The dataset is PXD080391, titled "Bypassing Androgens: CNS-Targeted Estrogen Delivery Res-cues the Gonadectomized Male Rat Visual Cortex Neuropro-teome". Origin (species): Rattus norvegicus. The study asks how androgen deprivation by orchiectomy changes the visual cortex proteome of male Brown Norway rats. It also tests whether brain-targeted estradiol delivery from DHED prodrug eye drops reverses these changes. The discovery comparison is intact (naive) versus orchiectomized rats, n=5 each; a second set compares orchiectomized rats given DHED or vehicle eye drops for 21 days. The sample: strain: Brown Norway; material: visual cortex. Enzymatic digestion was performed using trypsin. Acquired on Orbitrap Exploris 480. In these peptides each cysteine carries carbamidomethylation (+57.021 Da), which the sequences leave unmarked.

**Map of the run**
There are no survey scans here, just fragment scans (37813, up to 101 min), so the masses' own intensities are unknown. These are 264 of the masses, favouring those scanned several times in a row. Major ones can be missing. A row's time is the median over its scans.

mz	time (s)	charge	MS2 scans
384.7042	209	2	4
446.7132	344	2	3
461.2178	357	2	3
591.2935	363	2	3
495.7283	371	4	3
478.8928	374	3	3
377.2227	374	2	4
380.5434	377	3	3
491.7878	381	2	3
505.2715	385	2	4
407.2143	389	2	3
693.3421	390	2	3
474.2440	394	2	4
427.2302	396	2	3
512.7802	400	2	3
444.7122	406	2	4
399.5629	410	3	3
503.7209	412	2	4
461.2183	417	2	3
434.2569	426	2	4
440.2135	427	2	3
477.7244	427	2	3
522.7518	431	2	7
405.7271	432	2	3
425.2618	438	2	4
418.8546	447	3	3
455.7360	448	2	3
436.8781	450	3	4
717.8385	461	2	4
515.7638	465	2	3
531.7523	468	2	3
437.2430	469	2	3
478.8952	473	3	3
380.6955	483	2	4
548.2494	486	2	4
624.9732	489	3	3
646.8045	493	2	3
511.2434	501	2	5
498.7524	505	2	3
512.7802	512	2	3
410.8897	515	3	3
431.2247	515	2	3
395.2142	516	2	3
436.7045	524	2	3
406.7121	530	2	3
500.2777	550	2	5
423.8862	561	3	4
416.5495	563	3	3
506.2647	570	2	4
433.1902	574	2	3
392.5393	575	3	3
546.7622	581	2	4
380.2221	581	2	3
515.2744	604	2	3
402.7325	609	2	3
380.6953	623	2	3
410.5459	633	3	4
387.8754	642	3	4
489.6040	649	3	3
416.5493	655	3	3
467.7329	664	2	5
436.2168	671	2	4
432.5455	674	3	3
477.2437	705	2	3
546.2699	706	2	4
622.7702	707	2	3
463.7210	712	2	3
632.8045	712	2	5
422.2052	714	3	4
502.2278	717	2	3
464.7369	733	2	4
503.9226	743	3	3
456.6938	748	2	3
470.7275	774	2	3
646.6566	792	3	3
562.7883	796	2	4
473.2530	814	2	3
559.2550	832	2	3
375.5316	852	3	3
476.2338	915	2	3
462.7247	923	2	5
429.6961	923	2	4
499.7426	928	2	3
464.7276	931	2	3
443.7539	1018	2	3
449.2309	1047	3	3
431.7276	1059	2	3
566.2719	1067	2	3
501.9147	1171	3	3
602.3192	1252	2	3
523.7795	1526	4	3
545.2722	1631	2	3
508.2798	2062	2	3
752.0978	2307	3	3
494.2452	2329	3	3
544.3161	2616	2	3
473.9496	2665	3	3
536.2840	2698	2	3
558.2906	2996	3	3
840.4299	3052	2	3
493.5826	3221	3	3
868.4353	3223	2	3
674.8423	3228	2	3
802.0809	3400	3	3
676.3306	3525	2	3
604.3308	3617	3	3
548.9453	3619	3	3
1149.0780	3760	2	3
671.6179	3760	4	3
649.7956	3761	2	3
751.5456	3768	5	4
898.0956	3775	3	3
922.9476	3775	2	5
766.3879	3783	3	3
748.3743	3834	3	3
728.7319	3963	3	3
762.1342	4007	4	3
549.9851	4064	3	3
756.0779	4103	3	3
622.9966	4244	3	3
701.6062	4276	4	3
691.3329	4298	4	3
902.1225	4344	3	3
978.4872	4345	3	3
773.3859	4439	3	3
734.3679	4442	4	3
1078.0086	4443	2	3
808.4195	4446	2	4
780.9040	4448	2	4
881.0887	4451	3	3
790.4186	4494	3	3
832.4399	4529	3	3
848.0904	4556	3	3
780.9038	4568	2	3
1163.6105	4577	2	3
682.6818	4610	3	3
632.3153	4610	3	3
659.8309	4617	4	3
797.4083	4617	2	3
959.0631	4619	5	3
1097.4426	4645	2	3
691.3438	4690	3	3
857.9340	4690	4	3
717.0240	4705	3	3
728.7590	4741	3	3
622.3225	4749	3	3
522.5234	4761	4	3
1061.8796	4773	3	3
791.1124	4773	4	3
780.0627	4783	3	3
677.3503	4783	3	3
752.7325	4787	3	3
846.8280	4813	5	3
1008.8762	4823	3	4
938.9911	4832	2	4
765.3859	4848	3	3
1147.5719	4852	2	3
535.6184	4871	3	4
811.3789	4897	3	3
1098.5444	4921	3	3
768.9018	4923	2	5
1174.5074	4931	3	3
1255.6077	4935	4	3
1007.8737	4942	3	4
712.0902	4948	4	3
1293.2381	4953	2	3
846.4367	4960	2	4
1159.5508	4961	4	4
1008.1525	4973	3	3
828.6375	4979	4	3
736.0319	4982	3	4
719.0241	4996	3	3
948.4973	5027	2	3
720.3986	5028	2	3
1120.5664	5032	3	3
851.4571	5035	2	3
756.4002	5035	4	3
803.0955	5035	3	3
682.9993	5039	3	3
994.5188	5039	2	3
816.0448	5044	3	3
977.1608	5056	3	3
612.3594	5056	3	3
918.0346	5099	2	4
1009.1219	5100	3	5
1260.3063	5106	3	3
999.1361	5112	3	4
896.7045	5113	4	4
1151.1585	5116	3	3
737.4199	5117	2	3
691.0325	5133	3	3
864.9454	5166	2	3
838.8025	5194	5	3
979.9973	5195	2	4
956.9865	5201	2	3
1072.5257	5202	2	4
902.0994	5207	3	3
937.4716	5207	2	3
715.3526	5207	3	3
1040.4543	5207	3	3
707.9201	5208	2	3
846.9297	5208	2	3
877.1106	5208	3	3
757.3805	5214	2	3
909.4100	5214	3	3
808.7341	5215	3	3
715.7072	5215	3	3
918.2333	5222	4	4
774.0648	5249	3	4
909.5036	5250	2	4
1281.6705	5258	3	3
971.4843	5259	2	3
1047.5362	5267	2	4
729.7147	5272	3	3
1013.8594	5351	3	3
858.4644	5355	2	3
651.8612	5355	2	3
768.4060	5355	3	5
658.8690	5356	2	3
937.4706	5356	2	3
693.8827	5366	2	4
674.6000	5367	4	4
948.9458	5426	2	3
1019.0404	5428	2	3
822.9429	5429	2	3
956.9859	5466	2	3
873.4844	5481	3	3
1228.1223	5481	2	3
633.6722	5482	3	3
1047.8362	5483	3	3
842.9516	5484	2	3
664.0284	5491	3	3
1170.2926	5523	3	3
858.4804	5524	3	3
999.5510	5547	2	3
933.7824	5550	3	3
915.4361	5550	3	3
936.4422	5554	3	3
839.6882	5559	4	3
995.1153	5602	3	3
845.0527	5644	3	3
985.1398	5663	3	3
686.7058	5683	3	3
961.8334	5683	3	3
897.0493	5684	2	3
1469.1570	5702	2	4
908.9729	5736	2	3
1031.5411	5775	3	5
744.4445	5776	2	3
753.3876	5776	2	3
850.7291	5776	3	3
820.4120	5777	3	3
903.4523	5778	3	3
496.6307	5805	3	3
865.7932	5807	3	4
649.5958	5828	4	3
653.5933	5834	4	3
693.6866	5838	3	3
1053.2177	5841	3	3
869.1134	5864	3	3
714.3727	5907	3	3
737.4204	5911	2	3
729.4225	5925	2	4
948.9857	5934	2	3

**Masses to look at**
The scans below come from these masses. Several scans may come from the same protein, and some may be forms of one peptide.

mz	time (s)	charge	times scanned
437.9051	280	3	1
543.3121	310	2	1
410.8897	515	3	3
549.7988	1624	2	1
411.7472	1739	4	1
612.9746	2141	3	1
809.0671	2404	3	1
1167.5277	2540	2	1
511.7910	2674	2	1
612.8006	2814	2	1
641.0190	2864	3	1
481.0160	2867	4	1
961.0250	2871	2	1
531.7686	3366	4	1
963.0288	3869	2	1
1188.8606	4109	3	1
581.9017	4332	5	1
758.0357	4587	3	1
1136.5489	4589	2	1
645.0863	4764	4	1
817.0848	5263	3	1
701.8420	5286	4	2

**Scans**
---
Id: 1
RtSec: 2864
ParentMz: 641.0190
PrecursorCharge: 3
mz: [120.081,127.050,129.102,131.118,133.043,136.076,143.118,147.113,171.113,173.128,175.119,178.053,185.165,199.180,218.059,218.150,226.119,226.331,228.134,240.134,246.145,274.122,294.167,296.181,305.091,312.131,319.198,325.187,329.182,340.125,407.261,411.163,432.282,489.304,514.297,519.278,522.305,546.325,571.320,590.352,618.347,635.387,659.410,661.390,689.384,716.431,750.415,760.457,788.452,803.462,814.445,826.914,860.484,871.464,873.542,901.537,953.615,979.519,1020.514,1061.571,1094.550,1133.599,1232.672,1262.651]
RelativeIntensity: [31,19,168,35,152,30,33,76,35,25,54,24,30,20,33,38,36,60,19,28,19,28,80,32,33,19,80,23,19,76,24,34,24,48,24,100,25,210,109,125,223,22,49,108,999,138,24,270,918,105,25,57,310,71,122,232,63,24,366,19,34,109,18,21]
Candidate: HRPQVAVICGSGLGGLTAK - 99%
Matched peaks: 129.102 (y1-H2O) | 133.043 (Imm-C(cam)) | 143.118 (int VA-CO) | 147.113 (y1) | 171.113 (int VA) | 218.059 (int CG) | 218.150 (y2) | 226.119 (int PQ) | 228.134 (int QV) | 274.122 (int IC) | 294.167 (b2) | 305.091 (int CGS) | 319.198 (y3) | 325.187 (int PQV) | 432.282 (y4) | 489.304 (y5) | 519.278 (b4) | 546.325 (y6) | 590.352 (a5) | 618.347 (b5) | 659.410 (y7) | 661.390 (a6) | 689.384 (b6) | 716.431 (y8) | 760.457 (a7) | 788.452 (b7) | 803.462 (y9) | 814.445 (y17^2) | 860.484 (y10) | 873.542 (a8) | 901.537 (b8) | 1020.514 (y11) | 1061.571 (b9) | 1133.599 (y12) | 1232.672 (y13) | 1262.651 (b12)
Looks chimeric with: ASIGATSNKDTQDILYAR, charge 3, m/z 642.00; its peaks: 175.119 (y1) | 329.182 (b4) | 522.305 (y4) | 635.387 (y5) | 750.415 (y6) | 979.519 (y8) | 1094.550 (y9)

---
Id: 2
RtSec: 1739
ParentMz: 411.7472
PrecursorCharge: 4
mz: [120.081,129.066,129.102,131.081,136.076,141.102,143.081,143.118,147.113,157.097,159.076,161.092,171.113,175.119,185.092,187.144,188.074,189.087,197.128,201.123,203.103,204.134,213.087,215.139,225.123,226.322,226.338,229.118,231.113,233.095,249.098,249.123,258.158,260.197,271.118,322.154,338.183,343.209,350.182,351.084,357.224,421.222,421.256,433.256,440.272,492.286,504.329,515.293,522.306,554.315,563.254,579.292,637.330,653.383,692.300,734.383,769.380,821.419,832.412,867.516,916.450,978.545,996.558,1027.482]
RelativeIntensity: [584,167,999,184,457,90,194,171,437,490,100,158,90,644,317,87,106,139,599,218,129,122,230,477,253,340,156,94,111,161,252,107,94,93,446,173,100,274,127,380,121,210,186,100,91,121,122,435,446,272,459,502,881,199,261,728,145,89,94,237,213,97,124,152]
Candidate: KLHAVVETLVNHRK - 90%
Matched peaks: 129.102 (y1-H2O) | 147.113 (y1) | 433.256 (b4-NH3) | 440.272 (y3) | 554.315 (y4) | 653.383 (y5) | 867.516 (y7) | 978.545 (y8-H2O) | 996.558 (y8)
Looks chimeric with: SPDTFVR, charge 2, m/z 411.21; its peaks: 175.119 (y1) | 185.092 (b2) | 421.256 (y3) | 522.306 (y4) | 637.330 (y5) | 734.383 (y6)

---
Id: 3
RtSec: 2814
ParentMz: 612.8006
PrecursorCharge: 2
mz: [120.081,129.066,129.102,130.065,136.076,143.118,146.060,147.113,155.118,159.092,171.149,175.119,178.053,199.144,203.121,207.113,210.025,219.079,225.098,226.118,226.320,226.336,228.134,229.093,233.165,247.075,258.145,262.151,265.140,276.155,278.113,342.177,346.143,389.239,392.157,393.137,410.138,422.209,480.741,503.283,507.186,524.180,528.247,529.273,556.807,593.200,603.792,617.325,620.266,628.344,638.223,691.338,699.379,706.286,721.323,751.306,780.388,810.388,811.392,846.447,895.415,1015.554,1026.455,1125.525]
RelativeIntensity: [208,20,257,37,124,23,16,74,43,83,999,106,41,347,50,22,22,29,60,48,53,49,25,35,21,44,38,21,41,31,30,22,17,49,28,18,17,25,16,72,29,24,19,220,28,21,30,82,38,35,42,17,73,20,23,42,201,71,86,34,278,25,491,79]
Candidate: VVMDYNNLEK - 99%
Matched peaks: 129.102 (y1-H2O) | 136.076 (Imm-Y) | 147.113 (y1) | 171.149 (a2) | 199.144 (b2) | 219.079 (int MD-CO) | 228.134 (int NL) | 229.093 (int NN) | 247.075 (int MD) | 258.145 (y2-H2O) | 276.155 (y2) | 278.113 (int YN) | 342.177 (int NNL) | 346.143 (int VMD) | 389.239 (y3) | 392.157 (int YNN) | 393.137 (int DYN) | 410.138 (int MDY) | 503.283 (y4) | 507.186 (int DYNN) | 524.180 (int MDYN) | 603.792 (parent-H2O^2) | 617.325 (y5) | 780.388 (y6) | 895.415 (y7) | 1026.455 (y8) | 1125.525 (y9)
Looks chimeric with: DKKHEYWFAVPQER, charge 3, m/z 611.64; its peaks: 175.119 (y1) | 529.273 (y4) | 628.344 (y5) | 699.379 (y6) | 846.447 (y7)

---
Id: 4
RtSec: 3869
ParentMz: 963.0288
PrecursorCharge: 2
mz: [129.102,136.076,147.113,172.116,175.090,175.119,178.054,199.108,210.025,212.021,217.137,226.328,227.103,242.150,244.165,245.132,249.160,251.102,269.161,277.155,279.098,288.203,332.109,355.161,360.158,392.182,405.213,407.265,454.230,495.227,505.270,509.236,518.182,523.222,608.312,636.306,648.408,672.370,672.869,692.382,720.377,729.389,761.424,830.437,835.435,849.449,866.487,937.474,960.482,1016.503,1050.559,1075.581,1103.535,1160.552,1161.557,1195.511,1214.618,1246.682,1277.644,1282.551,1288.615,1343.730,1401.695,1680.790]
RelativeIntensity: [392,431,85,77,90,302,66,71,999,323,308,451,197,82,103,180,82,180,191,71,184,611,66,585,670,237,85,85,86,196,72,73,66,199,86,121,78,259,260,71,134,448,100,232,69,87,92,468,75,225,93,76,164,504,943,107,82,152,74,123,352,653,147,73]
Candidate: KVPEQPPVLPQLDSQHL - 90%
Matched peaks: 269.161 (y2) | 672.370 (y12^2) | 672.869 (y12^2 iso1) | 849.449 (y15^2) | 937.474 (y8) | 1050.559 (y9) | 1246.682 (y11) | 1343.730 (y12)
Looks chimeric with: MLDYLQGSGETPQTDIR, charge 2, m/z 962.46; its peaks: 175.119 (y1) | 245.132 (b2) | 288.203 (y2) | 360.158 (b3) | 523.222 (b4) | 636.306 (b5) | 729.389 (y6) | 830.437 (y7) | 1016.503 (y9) | 1103.535 (y10) | 1160.552 (y11) | 1288.615 (y12) | 1401.695 (y13)

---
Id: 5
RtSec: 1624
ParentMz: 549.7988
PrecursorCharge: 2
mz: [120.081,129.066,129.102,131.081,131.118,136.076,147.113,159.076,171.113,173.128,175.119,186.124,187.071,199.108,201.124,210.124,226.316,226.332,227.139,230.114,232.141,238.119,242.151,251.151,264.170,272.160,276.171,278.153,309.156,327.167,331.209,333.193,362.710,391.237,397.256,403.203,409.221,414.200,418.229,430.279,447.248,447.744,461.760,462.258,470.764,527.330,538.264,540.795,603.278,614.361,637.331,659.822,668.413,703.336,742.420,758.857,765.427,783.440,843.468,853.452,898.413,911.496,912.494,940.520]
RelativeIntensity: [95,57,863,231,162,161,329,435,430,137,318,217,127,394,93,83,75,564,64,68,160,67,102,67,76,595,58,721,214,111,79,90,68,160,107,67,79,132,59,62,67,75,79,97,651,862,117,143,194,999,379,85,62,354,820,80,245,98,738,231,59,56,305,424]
Candidate: GTPTQSPVVGR - 99%
Matched peaks: 131.081 (a2) | 159.076 (b2) | 171.113 (int TP-CO) | 175.119 (y1) | 199.108 (int TP) | 230.114 (int TQ) | 232.141 (y2) | 238.119 (b3-H2O) | 264.170 (y5^2) | 309.156 (int PTQ-H2O) | 327.167 (int PTQ) | 331.209 (y3) | 362.710 (y7-H2O^2) | 414.200 (int PTQS) | 430.279 (y4) | 461.760 (y9-H2O^2) | 470.764 (y9^2) | 527.330 (y5) | 540.795 (parent-H2O^2) | 614.361 (y6) | 742.420 (y7) | 843.468 (y8) | 940.520 (y9)
Looks chimeric with: GKFKVESFR, charge 2, m/z 549.31; its peaks: 186.124 (b2) | 333.193 (b3) | 409.221 (y3) | 538.264 (y4) | 637.331 (y5) | 765.427 (y6) | 912.494 (y7)

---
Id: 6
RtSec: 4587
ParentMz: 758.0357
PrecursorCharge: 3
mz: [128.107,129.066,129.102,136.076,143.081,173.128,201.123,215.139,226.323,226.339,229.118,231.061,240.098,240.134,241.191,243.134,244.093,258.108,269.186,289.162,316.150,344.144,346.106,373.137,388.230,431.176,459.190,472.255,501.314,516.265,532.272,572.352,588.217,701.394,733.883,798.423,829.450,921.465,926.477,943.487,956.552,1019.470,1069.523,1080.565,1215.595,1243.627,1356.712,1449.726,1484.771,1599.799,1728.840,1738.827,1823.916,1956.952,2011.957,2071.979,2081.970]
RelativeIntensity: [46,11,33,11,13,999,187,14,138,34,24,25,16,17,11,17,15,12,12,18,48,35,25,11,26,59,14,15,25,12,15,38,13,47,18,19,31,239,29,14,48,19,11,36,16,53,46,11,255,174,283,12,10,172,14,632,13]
Candidate: SIDDLEDQLYHQLEQNRR - 99%
Matched peaks: 136.076 (Imm-Y) | 173.128 (a2) | 201.123 (b2) | 215.139 (int LE-CO) | 229.118 (int ID) | 231.061 (int DD) | 240.098 (int EQ-H2O) | 243.134 (int LE) | 244.093 (int DQ) | 258.108 (int EQ) | 316.150 (b3) | 344.144 (int IDD) | 373.137 (int EDQ) | 431.176 (b4) | 472.255 (y7^2) | 532.272 (y8-NH3^2) | 733.883 (y11-H2O^2) | 798.423 (y6-NH3) | 921.465 (y14^2) | 926.477 (y7-NH3) | 1080.565 (y8) | 1243.627 (y9) | 1356.712 (y10) | 1484.771 (y11) | 1599.799 (y12) | 1728.840 (y13) | 1823.916 (y14-H2O) | 1956.952 (y15) | 2071.979 (y16)
Looks chimeric with: EKIDLENTLEQEQEALVNR, charge 3, m/z 757.72; its peaks: 289.162 (y2) | 388.230 (y3) | 501.314 (y4) | 572.352 (y5) | 701.394 (y6) | 829.450 (y7) | 1215.595 (y10)

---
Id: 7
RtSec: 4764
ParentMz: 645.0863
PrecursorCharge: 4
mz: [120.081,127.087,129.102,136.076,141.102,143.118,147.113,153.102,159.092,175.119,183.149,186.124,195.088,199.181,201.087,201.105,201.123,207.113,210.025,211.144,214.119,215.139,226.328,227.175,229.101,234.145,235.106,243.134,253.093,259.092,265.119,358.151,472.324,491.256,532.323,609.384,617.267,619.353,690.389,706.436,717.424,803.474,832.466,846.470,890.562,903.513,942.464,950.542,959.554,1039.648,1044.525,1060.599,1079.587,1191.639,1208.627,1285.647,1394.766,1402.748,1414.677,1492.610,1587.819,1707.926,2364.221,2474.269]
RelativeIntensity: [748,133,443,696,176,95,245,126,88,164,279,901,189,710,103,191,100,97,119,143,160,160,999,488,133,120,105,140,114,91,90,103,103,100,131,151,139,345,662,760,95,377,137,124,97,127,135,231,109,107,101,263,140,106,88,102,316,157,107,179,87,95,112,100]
Candidate: NVDTNQDRLVTLEEFLASTQRK - 90%
Matched peaks: 120.081 (Imm-F) | 129.102 (y1-H2O) | 147.113 (y1) | 186.124 (a2) | 214.119 (b2) | 532.323 (y4) | 619.353 (y5) | 690.389 (y6) | 803.474 (y7) | 950.542 (y8) | 1079.587 (y9) | 1208.627 (y10) | 2364.221 (y20)

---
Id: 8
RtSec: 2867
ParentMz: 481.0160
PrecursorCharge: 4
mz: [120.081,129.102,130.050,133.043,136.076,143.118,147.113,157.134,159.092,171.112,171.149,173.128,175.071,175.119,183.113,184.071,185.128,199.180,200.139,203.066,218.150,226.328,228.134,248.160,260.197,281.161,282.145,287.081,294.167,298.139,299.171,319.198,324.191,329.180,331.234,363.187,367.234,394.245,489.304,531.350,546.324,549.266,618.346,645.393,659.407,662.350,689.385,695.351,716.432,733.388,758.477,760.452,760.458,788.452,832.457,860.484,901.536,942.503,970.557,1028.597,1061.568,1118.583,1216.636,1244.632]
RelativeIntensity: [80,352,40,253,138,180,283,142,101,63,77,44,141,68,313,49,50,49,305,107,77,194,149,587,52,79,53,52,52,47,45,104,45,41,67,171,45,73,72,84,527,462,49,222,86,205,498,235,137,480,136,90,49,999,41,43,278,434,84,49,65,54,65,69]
The same neutral mass as scan 1, in a different charge state and at about the same time. Recurring here: scan 1's y1, y2, y3, y5, y6, y7, y8 and y10.
Candidate: HRPQVAVICGSGLGGLTAK - 99%
Matched peaks: 129.102 (y1-H2O) | 133.043 (Imm-C(cam)) | 147.113 (y1) | 200.139 (y2-H2O) | 218.150 (y2) | 228.134 (int GLG) | 294.167 (b2) | 299.171 (int QVA) | 319.198 (y3) | 329.180 (int GGLT) | 489.304 (y5) | 546.324 (y6) | 618.346 (b5) | 659.407 (y7) | 689.385 (b6) | 716.432 (y8) | 760.458 (a7) | 788.452 (b7) | 860.484 (y10) | 901.536 (b8) | 1061.568 (b9) | 1118.583 (b10) | 1244.632 (b12-H2O)

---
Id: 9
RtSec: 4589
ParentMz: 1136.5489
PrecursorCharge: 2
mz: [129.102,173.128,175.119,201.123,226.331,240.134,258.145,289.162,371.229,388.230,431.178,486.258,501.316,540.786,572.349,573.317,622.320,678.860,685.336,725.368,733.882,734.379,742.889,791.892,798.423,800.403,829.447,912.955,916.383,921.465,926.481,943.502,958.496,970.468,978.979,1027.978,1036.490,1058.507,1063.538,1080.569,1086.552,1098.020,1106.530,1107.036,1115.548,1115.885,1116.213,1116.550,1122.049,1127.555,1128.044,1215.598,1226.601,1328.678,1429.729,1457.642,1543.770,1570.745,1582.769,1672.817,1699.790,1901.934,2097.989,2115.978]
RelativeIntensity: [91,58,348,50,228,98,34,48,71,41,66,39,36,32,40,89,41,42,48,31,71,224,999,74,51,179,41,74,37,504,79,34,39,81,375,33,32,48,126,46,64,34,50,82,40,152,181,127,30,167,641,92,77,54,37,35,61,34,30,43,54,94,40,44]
Same neutral mass as scan 6, at another charge and at about the same time. Shared peaks include scan 6's b2, b4, y8 and y14^2.
Candidate: SIDDLEDQLYHQLEQNRR - 99%
Matched peaks: 173.128 (a2) | 175.119 (y1) | 201.123 (b2) | 431.178 (b4) | 573.317 (y4) | 622.320 (y9^2) | 678.860 (y10^2) | 685.336 (y5-NH3) | 733.882 (y11-H2O^2) | 734.379 (y11-NH3^2) | 742.889 (y11^2) | 791.892 (y12-NH3^2) | 798.423 (y6-NH3) | 800.403 (y12^2) | 912.955 (y14-NH3^2) | 916.383 (b8) | 921.465 (y14^2) | 926.481 (y7-NH3) | 943.502 (y7) | 970.468 (y15-NH3^2) | 978.979 (y15^2) | 1027.978 (y16-NH3^2) | 1036.490 (y16^2) | 1063.538 (y8-NH3) | 1080.569 (y8) | 1127.555 (parent-H2O^2) | 1128.044 (parent-NH3^2) | 1226.601 (y9-NH3) | 1457.642 (b12) | 1570.745 (b13) | 1582.769 (y12-NH3) | 1699.790 (b14) | 2097.989 (b17)

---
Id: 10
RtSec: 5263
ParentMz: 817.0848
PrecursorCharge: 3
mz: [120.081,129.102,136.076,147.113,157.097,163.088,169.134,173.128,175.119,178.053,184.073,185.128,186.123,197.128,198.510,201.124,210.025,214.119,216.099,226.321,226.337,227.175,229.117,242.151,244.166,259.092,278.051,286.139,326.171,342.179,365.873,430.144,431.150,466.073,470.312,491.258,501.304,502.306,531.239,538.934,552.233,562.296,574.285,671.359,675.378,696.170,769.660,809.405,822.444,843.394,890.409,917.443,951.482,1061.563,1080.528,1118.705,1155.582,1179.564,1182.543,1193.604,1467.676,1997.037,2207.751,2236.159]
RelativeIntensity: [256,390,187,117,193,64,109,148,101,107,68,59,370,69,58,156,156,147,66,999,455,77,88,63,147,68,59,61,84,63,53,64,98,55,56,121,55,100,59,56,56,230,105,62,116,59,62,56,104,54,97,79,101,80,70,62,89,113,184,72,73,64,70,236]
Compared with scan 7, the neutral mass is about 128.08 Da lighter. The peaks in common include that scan's b2. Moved by the same mass: that scan's y5 to 491.258 (y4 here), y6 to 562.296 (y5 here), y7 to 675.378 (y6 here), y8 to 822.444 (y7 here), y9 to 951.482 (y8 here).
Candidate: NVDTNQDRLVTLEEFLASTQR - 99%
Matched peaks: 120.081 (Imm-F) | 175.119 (y1) | 186.123 (a2) | 214.119 (b2) | 470.312 (int RLVT) | 491.258 (y4) | 562.296 (y5) | 675.378 (y6) | 822.444 (y7) | 951.482 (y8) | 1080.528 (y9) | 1155.582 (b10) | 1193.604 (y10) | 2236.159 (y19)

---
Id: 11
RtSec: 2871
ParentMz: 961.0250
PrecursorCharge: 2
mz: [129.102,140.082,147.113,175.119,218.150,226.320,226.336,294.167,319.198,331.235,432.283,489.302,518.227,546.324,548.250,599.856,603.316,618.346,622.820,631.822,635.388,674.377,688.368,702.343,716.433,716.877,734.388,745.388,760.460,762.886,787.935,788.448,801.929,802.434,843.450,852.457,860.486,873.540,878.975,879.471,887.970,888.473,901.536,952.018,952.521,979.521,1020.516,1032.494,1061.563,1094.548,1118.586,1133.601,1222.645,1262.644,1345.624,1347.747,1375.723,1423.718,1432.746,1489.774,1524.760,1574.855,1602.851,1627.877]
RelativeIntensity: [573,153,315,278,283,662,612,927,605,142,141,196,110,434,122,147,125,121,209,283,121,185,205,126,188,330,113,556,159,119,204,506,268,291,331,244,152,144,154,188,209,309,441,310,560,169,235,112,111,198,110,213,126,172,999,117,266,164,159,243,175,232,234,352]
Same neutral mass as scan 1, at another charge and at about the same time. Recurring here: scan 1's y3, y4, y5, y6, y8, y10, y11 and y12.
Candidate: HRPQVAVICGSGLGGLTAK - 99%
Matched peaks: 129.102 (y1-H2O) | 147.113 (y1) | 218.150 (y2) | 294.167 (b2) | 319.198 (y3) | 432.283 (y4) | 489.302 (y5) | 546.324 (y6) | 603.316 (b11^2) | 618.346 (b5) | 622.820 (b12-H2O^2) | 631.822 (b12^2) | 688.368 (b13^2) | 716.433 (y8) | 716.877 (b14^2) | 745.388 (b15^2) | 760.460 (a7) | 788.448 (b7) | 801.929 (b16^2) | 802.434 (b16^2 iso1) | 843.450 (y10-NH3) | 852.457 (b17^2) | 860.486 (y10) | 873.540 (a8) | 878.975 (b18-H2O^2) | 879.471 (b18-NH3^2) | 887.970 (b18^2) | 888.473 (b18^2 iso1) | 901.536 (b8) | 952.018 (parent-H2O^2) | 952.521 (parent-NH3^2) | 1020.516 (y11) | 1061.563 (b9) | 1118.586 (b10) | 1133.601 (y12) | 1262.644 (b12) | 1375.723 (b13) | 1432.746 (b14) | 1489.774 (b15) | 1574.855 (a16) | 1602.851 (b16) | 1627.877 (y17)

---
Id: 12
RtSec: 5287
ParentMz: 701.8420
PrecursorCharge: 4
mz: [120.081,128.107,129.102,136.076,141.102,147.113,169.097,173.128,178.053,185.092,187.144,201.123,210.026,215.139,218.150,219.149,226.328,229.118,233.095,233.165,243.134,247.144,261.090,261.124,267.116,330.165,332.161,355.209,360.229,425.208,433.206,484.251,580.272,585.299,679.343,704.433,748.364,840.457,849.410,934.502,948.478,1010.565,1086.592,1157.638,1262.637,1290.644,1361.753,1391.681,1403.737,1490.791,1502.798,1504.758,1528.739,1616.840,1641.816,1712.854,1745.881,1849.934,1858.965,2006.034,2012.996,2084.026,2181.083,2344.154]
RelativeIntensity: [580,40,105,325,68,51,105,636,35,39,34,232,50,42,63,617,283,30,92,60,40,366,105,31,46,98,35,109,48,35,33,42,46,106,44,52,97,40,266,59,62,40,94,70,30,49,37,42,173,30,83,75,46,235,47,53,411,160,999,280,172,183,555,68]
Candidate: TVEMYPAYTEEELKRFEEELAAR - 90%
Matched peaks: 120.081 (Imm-F) | 136.076 (Imm-Y) | 173.128 (a2) | 201.123 (b2) | 330.165 (b3) | 332.161 (int YPA) | 433.206 (int PAYT) | 1361.753 (y11) | 1490.791 (y12) | 1849.934 (y15) | 2012.996 (y16) | 2084.026 (y17) | 2181.083 (y18) | 2344.154 (y19)
Looks chimeric with: VFLENVIRDAVTYTEHAK, charge 3, m/z 702.37; its peaks: 147.113 (y1) | 218.150 (y2) | 247.144 (b2) | 355.209 (y3) | 360.229 (b3) | 484.251 (y4) | 585.299 (y5) | 748.364 (y6) | 849.410 (y7) | 948.478 (y8) | 1086.592 (b9) | 1157.638 (b10) | 1290.644 (y11) | 1403.737 (y12) | 1502.798 (y13) | 1616.840 (y14) | 1745.881 (y15) | 1858.965 (y16) | 2006.034 (y17)

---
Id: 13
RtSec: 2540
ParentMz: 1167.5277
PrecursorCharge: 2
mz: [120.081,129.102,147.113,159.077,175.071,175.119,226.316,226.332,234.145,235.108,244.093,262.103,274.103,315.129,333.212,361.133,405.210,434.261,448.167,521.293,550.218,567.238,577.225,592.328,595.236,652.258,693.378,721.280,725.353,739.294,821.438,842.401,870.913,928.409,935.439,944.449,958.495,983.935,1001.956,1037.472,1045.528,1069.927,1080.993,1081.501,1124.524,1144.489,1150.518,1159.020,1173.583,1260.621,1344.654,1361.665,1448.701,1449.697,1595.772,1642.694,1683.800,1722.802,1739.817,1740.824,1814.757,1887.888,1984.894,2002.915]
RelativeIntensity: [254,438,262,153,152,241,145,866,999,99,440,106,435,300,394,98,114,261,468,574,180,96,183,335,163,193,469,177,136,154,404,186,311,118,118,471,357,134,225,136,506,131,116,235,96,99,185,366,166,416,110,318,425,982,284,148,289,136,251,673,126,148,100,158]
Candidate: SSSADFGSFSTSQSHQTASTVSK - 99%
Matched peaks: 120.081 (Imm-F) | 129.102 (y1-H2O) | 147.113 (y1) | 159.077 (int SA) | 175.071 (b2) | 234.145 (y2) | 235.108 (int SF) | 244.093 (b3-H2O) | 262.103 (b3) | 274.103 (int SAD) | 315.129 (b4-H2O) | 333.212 (y3) | 361.133 (int SSAD) | 434.261 (y4) | 448.167 (b5) | 521.293 (y5) | 567.238 (a6) | 577.225 (b6-H2O) | 592.328 (y6) | 595.236 (b6) | 652.258 (b7) | 693.378 (y7) | 721.280 (b8-H2O) | 739.294 (b8) | 821.438 (y8) | 935.439 (y18-NH3^2) | 958.495 (y9) | 1045.528 (y10) | 1159.020 (parent-NH3^2) | 1173.583 (y11) | 1260.621 (y12) | 1361.665 (y13) | 1448.701 (y14) | 1595.772 (y15) | 1722.802 (y17-NH3) | 1739.817 (y17) | 1984.894 (y19-NH3)

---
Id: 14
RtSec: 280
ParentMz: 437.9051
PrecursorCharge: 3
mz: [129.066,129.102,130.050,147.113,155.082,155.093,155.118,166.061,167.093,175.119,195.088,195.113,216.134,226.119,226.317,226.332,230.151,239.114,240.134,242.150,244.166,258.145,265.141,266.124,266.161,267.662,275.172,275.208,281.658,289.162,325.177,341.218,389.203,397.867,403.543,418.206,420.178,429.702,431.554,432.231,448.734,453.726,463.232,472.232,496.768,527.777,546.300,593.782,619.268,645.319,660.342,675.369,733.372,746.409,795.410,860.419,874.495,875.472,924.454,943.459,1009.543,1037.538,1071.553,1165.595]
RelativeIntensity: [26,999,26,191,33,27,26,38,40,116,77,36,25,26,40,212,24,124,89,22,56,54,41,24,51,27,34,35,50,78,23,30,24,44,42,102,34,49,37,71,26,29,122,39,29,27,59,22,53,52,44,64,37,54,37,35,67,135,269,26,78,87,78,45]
Candidate: HKKGQSEEIQK - 99%
Matched peaks: 129.102 (y1-H2O) | 147.113 (y1) | 258.145 (y2-NH3) | 266.161 (b2) | 275.172 (y2) | 281.658 (b5-NH3^2) | 325.177 (b6-NH3^2) | 389.203 (b7-H2O^2) | 432.231 (parent-NH3^3) | 453.726 (b8-H2O^2) | 733.372 (y6) | 795.410 (b7) | 924.454 (b8) | 1009.543 (a9) | 1037.538 (b9) | 1165.595 (b10)

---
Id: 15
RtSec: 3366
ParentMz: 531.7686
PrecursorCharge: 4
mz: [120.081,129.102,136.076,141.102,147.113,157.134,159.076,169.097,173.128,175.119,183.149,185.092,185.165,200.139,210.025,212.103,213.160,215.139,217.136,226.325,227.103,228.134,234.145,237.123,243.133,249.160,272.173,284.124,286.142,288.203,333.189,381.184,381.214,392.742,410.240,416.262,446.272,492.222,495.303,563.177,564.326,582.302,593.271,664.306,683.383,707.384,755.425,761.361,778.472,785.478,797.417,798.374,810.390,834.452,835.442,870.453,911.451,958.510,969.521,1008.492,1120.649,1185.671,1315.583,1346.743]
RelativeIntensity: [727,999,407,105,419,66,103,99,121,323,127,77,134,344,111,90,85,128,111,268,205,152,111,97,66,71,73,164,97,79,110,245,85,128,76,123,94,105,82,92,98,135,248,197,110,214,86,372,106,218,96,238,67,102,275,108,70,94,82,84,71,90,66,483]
Candidate: MDAKQEPNLQVDHMNLLK - 60%
Matched peaks: 129.102 (y1-H2O) | 147.113 (y1) | 755.425 (y6) | 870.453 (y7) | 969.521 (y8)
Looks chimeric with: RIPQSTLSEFYPR, charge 3, m/z 531.95; its peaks: 175.119 (y1) | 272.173 (y2) | 495.303 (b4) | 582.302 (y4) | 683.383 (b6) | 798.374 (y6)

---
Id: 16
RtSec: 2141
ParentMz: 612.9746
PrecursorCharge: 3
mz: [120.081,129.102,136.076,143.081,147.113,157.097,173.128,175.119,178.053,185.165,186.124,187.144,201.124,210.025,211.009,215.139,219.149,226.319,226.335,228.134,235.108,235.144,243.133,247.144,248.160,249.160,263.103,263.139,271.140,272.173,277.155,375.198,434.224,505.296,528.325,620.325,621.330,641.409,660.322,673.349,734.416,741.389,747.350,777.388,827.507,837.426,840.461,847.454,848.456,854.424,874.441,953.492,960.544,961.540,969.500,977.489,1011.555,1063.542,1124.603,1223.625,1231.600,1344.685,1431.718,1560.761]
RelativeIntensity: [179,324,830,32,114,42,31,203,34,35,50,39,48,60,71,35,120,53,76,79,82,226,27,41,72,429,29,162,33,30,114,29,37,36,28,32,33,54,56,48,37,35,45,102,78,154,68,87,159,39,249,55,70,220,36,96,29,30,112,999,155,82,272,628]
Candidate: YLESLGEEQRKEAER - 99%
Matched peaks: 136.076 (Imm-Y) | 175.119 (y1) | 249.160 (a2) | 277.155 (b2) | 375.198 (y3) | 837.426 (y14^2) | 1231.600 (y10) | 1344.685 (y11) | 1431.718 (y12) | 1560.761 (y13)

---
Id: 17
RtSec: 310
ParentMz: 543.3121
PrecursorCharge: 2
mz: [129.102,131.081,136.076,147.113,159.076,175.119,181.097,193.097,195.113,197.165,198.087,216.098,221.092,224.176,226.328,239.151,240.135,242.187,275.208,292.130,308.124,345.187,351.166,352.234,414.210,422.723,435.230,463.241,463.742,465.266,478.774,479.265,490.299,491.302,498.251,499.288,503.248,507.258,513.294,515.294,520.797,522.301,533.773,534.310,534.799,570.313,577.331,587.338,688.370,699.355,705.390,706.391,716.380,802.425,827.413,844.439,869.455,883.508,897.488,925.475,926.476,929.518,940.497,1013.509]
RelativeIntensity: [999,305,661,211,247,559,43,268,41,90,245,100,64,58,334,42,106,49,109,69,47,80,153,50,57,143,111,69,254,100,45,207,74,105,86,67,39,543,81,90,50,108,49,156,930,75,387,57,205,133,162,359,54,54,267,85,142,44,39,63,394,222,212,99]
Candidate: KLQEQQRR - 99%
Matched peaks: 175.119 (y1) | 224.176 (b2-H2O) | 242.187 (b2) | 352.234 (b3-H2O) | 414.210 (y6-NH3^2) | 422.723 (y6^2) | 479.265 (y7^2) | 499.288 (b4) | 534.310 (parent-H2O^2) | 534.799 (parent-NH3^2) | 570.313 (y4-NH3) | 587.338 (y4) | 699.355 (y5-NH3) | 716.380 (y5) | 827.413 (y6-NH3) | 844.439 (y6) | 940.497 (y7-NH3)

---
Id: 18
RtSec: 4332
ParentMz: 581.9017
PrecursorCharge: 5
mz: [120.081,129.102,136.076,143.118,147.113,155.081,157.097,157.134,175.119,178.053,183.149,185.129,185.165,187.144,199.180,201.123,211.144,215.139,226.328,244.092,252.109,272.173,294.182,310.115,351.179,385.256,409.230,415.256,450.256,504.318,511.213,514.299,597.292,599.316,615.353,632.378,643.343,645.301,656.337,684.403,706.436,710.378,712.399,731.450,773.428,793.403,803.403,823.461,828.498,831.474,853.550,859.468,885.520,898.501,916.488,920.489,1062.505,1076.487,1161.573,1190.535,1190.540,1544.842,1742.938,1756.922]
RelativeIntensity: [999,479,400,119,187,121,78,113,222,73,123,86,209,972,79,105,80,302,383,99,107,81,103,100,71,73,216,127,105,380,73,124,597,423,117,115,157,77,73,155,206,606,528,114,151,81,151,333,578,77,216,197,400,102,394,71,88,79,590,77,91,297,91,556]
Candidate: IVNHPTMLQDPDVREFLEKEELPR - 90%
Matched peaks: 120.081 (Imm-F) | 175.119 (y1) | 185.165 (a2) | 272.173 (y2) | 385.256 (y3) | 514.299 (y4) | 643.343 (y5) | 793.403 (b7) | 1544.842 (y12) | 1756.922 (y14)
Looks chimeric with: IAREEIFGPVQPLFK, charge 3, m/z 582.00; its peaks: 147.113 (y1) | 185.129 (b2) | 294.182 (y2) | 504.318 (y4) | 599.316 (b5) | 632.378 (y5) | 712.399 (b6) | 731.450 (y6) | 828.498 (y7) | 859.468 (b7) | 885.520 (y8) | 916.488 (b8)

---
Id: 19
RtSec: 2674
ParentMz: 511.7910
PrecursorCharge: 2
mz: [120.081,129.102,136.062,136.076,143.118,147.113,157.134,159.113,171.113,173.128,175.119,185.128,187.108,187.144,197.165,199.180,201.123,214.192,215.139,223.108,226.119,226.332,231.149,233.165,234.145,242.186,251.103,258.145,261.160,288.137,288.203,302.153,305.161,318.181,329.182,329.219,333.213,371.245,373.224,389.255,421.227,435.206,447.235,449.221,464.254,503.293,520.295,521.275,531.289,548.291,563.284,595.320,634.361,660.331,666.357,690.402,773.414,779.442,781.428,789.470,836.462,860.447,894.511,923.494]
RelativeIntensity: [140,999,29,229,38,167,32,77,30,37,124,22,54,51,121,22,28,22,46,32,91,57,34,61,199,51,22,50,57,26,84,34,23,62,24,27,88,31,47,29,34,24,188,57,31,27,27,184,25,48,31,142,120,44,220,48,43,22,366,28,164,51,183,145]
Candidate: unassigned
Part of the spectrum fits: KLFIGMVSK, charge 2, m/z 511.81; its peaks: 147.113 (y1) | 234.145 (y2) | 242.186 (b2) | 333.213 (y3) | 389.255 (b3) | 464.254 (y4) | 521.275 (y5) | 634.361 (y6) | 690.402 (b6) | 781.428 (y7) | 789.470 (b7) | 894.511 (y8)

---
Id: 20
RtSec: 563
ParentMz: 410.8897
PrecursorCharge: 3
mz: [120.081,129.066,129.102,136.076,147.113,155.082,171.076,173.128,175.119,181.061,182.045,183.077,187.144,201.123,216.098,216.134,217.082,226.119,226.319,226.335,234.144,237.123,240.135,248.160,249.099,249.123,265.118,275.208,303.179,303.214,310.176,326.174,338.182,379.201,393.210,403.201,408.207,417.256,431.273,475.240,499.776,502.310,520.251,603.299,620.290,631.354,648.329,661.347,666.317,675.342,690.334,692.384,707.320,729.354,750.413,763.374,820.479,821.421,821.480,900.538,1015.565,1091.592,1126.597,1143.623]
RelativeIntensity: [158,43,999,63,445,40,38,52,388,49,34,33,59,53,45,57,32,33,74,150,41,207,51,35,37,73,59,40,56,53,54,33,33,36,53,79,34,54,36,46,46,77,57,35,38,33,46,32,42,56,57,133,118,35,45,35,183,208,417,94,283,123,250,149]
Candidate: SQDRLEAQKR - 99%
Matched peaks: 175.119 (y1) | 216.098 (b2) | 303.214 (y2) | 431.273 (y3) | 499.776 (y8-NH3^2) | 502.310 (y4) | 631.354 (y5) | 729.354 (b6) | 900.538 (y7) | 1015.565 (y8) | 1126.597 (y9-NH3) | 1143.623 (y9)

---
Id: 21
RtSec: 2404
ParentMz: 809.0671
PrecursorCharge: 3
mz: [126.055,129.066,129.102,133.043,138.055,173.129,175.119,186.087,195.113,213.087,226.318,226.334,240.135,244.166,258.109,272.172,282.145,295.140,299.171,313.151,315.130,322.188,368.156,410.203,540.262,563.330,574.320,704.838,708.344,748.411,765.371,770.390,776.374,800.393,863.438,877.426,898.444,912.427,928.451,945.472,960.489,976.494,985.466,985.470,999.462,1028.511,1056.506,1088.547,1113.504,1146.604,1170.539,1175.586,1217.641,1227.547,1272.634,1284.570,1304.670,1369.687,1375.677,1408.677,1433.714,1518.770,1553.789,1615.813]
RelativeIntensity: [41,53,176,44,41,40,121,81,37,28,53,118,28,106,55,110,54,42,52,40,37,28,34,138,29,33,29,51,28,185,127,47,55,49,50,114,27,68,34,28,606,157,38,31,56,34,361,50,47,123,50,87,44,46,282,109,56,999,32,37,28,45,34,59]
Candidate: KQQQQEQSAPPSQPDGQLQFR - 99%
Matched peaks: 175.119 (y1) | 186.087 (int GQ) | 195.113 (int PP) | 213.087 (int PD) | 240.135 (b2-NH3) | 258.109 (int QE) | 282.145 (int PPS) | 295.140 (int PSQ-H2O) | 299.171 (int GQL) | 313.151 (int PSQ) | 322.188 (y2) | 410.203 (int PPSQ) | 563.330 (y4) | 748.411 (y6) | 863.438 (y7) | 898.444 (b7) | 960.489 (y8) | 985.470 (b8) | 1028.511 (a9) | 1056.506 (b9) | 1088.547 (y9) | 1175.586 (y10) | 1272.634 (y11) | 1369.687 (y12)

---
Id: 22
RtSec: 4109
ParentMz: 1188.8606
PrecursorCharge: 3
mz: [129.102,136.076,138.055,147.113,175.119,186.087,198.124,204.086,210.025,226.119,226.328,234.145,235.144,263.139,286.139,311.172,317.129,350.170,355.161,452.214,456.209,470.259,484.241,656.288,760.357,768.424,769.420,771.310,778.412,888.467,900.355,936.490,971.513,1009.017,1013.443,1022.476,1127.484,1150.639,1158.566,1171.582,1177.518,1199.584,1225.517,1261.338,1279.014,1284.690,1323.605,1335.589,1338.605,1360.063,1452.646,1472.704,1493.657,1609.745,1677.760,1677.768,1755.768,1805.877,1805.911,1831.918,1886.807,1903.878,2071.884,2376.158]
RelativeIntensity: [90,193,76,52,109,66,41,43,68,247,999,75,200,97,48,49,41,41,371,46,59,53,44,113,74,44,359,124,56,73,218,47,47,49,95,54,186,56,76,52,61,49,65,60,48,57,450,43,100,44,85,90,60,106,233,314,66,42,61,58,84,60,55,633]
Candidate: no reliable match

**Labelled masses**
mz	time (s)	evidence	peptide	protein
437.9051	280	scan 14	HKKGQSEEIQK	Rpl24
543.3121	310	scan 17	KLQEQQRR	Nucb1
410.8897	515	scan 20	SQDRLEAQKR	Nucb1
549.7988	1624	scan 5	GTPTQSPVVGR	Agfg1
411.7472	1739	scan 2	KLHAVVETLVNHRK	Snx1
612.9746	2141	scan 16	YLESLGEEQRKEAER	Nucb1
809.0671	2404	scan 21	KQQQQEQSAPPSQPDGQLQFR	Nucb1
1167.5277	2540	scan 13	SSSADFGSFSTSQSHQTASTVSK	Agfg1
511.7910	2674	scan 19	no label	-
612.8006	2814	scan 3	VVMDYNNLEK	Pnp
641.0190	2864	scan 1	HRPQVAVICGSGLGGLTAK	Pnp
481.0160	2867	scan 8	HRPQVAVICGSGLGGLTAK	Pnp
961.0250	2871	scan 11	HRPQVAVICGSGLGGLTAK	Pnp
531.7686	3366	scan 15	MDAKQEPNLQVDHMNLLK (uncertain)	Nucb1, if the peptide is right
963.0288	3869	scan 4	KVPEQPPVLPQLDSQHL	Nucb1
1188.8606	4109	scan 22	no label	-
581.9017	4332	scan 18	IVNHPTMLQDPDVREFLEKEELPR	Snx1
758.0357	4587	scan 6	SIDDLEDQLYHQLEQNRR	Tpm1
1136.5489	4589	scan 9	SIDDLEDQLYHQLEQNRR	Tpm1
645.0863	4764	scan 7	NVDTNQDRLVTLEEFLASTQRK	Nucb1
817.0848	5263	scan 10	NVDTNQDRLVTLEEFLASTQR	Nucb1
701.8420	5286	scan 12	TVEMYPAYTEEELKRFEEELAAR	Nucb1

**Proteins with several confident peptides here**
- Scans 1, 3, 8 and 11: 2 peptides of Purine nucleoside phosphorylase (Pnp, P85973). These scans cover residues 23-41 and 245-254 of its 289 residues.
- Scans 2 and 18: 2 peptides of Sorting nexin-1 (Snx1, Q99N27). These scans cover residues 249-272 and 325-338 of its 522 residues.
- Scans 4, 7, 10, 12, 16, 17, 20 and 21: 8 peptides of Nucleobindin-1 (Nucb1, Q63083). These scans cover residues 189-211, 302-323, 334-356, 377-386, 399-419 and 443-459 of its 459 residues. Scan 15 may belong here too.
- Scans 5 and 13: 2 peptides of Arf-GAP domain and FG repeat-containing protein 1 (Agfg1, Q4KLH5). These scans cover residues 176-186 and 291-313 of its 561 residues.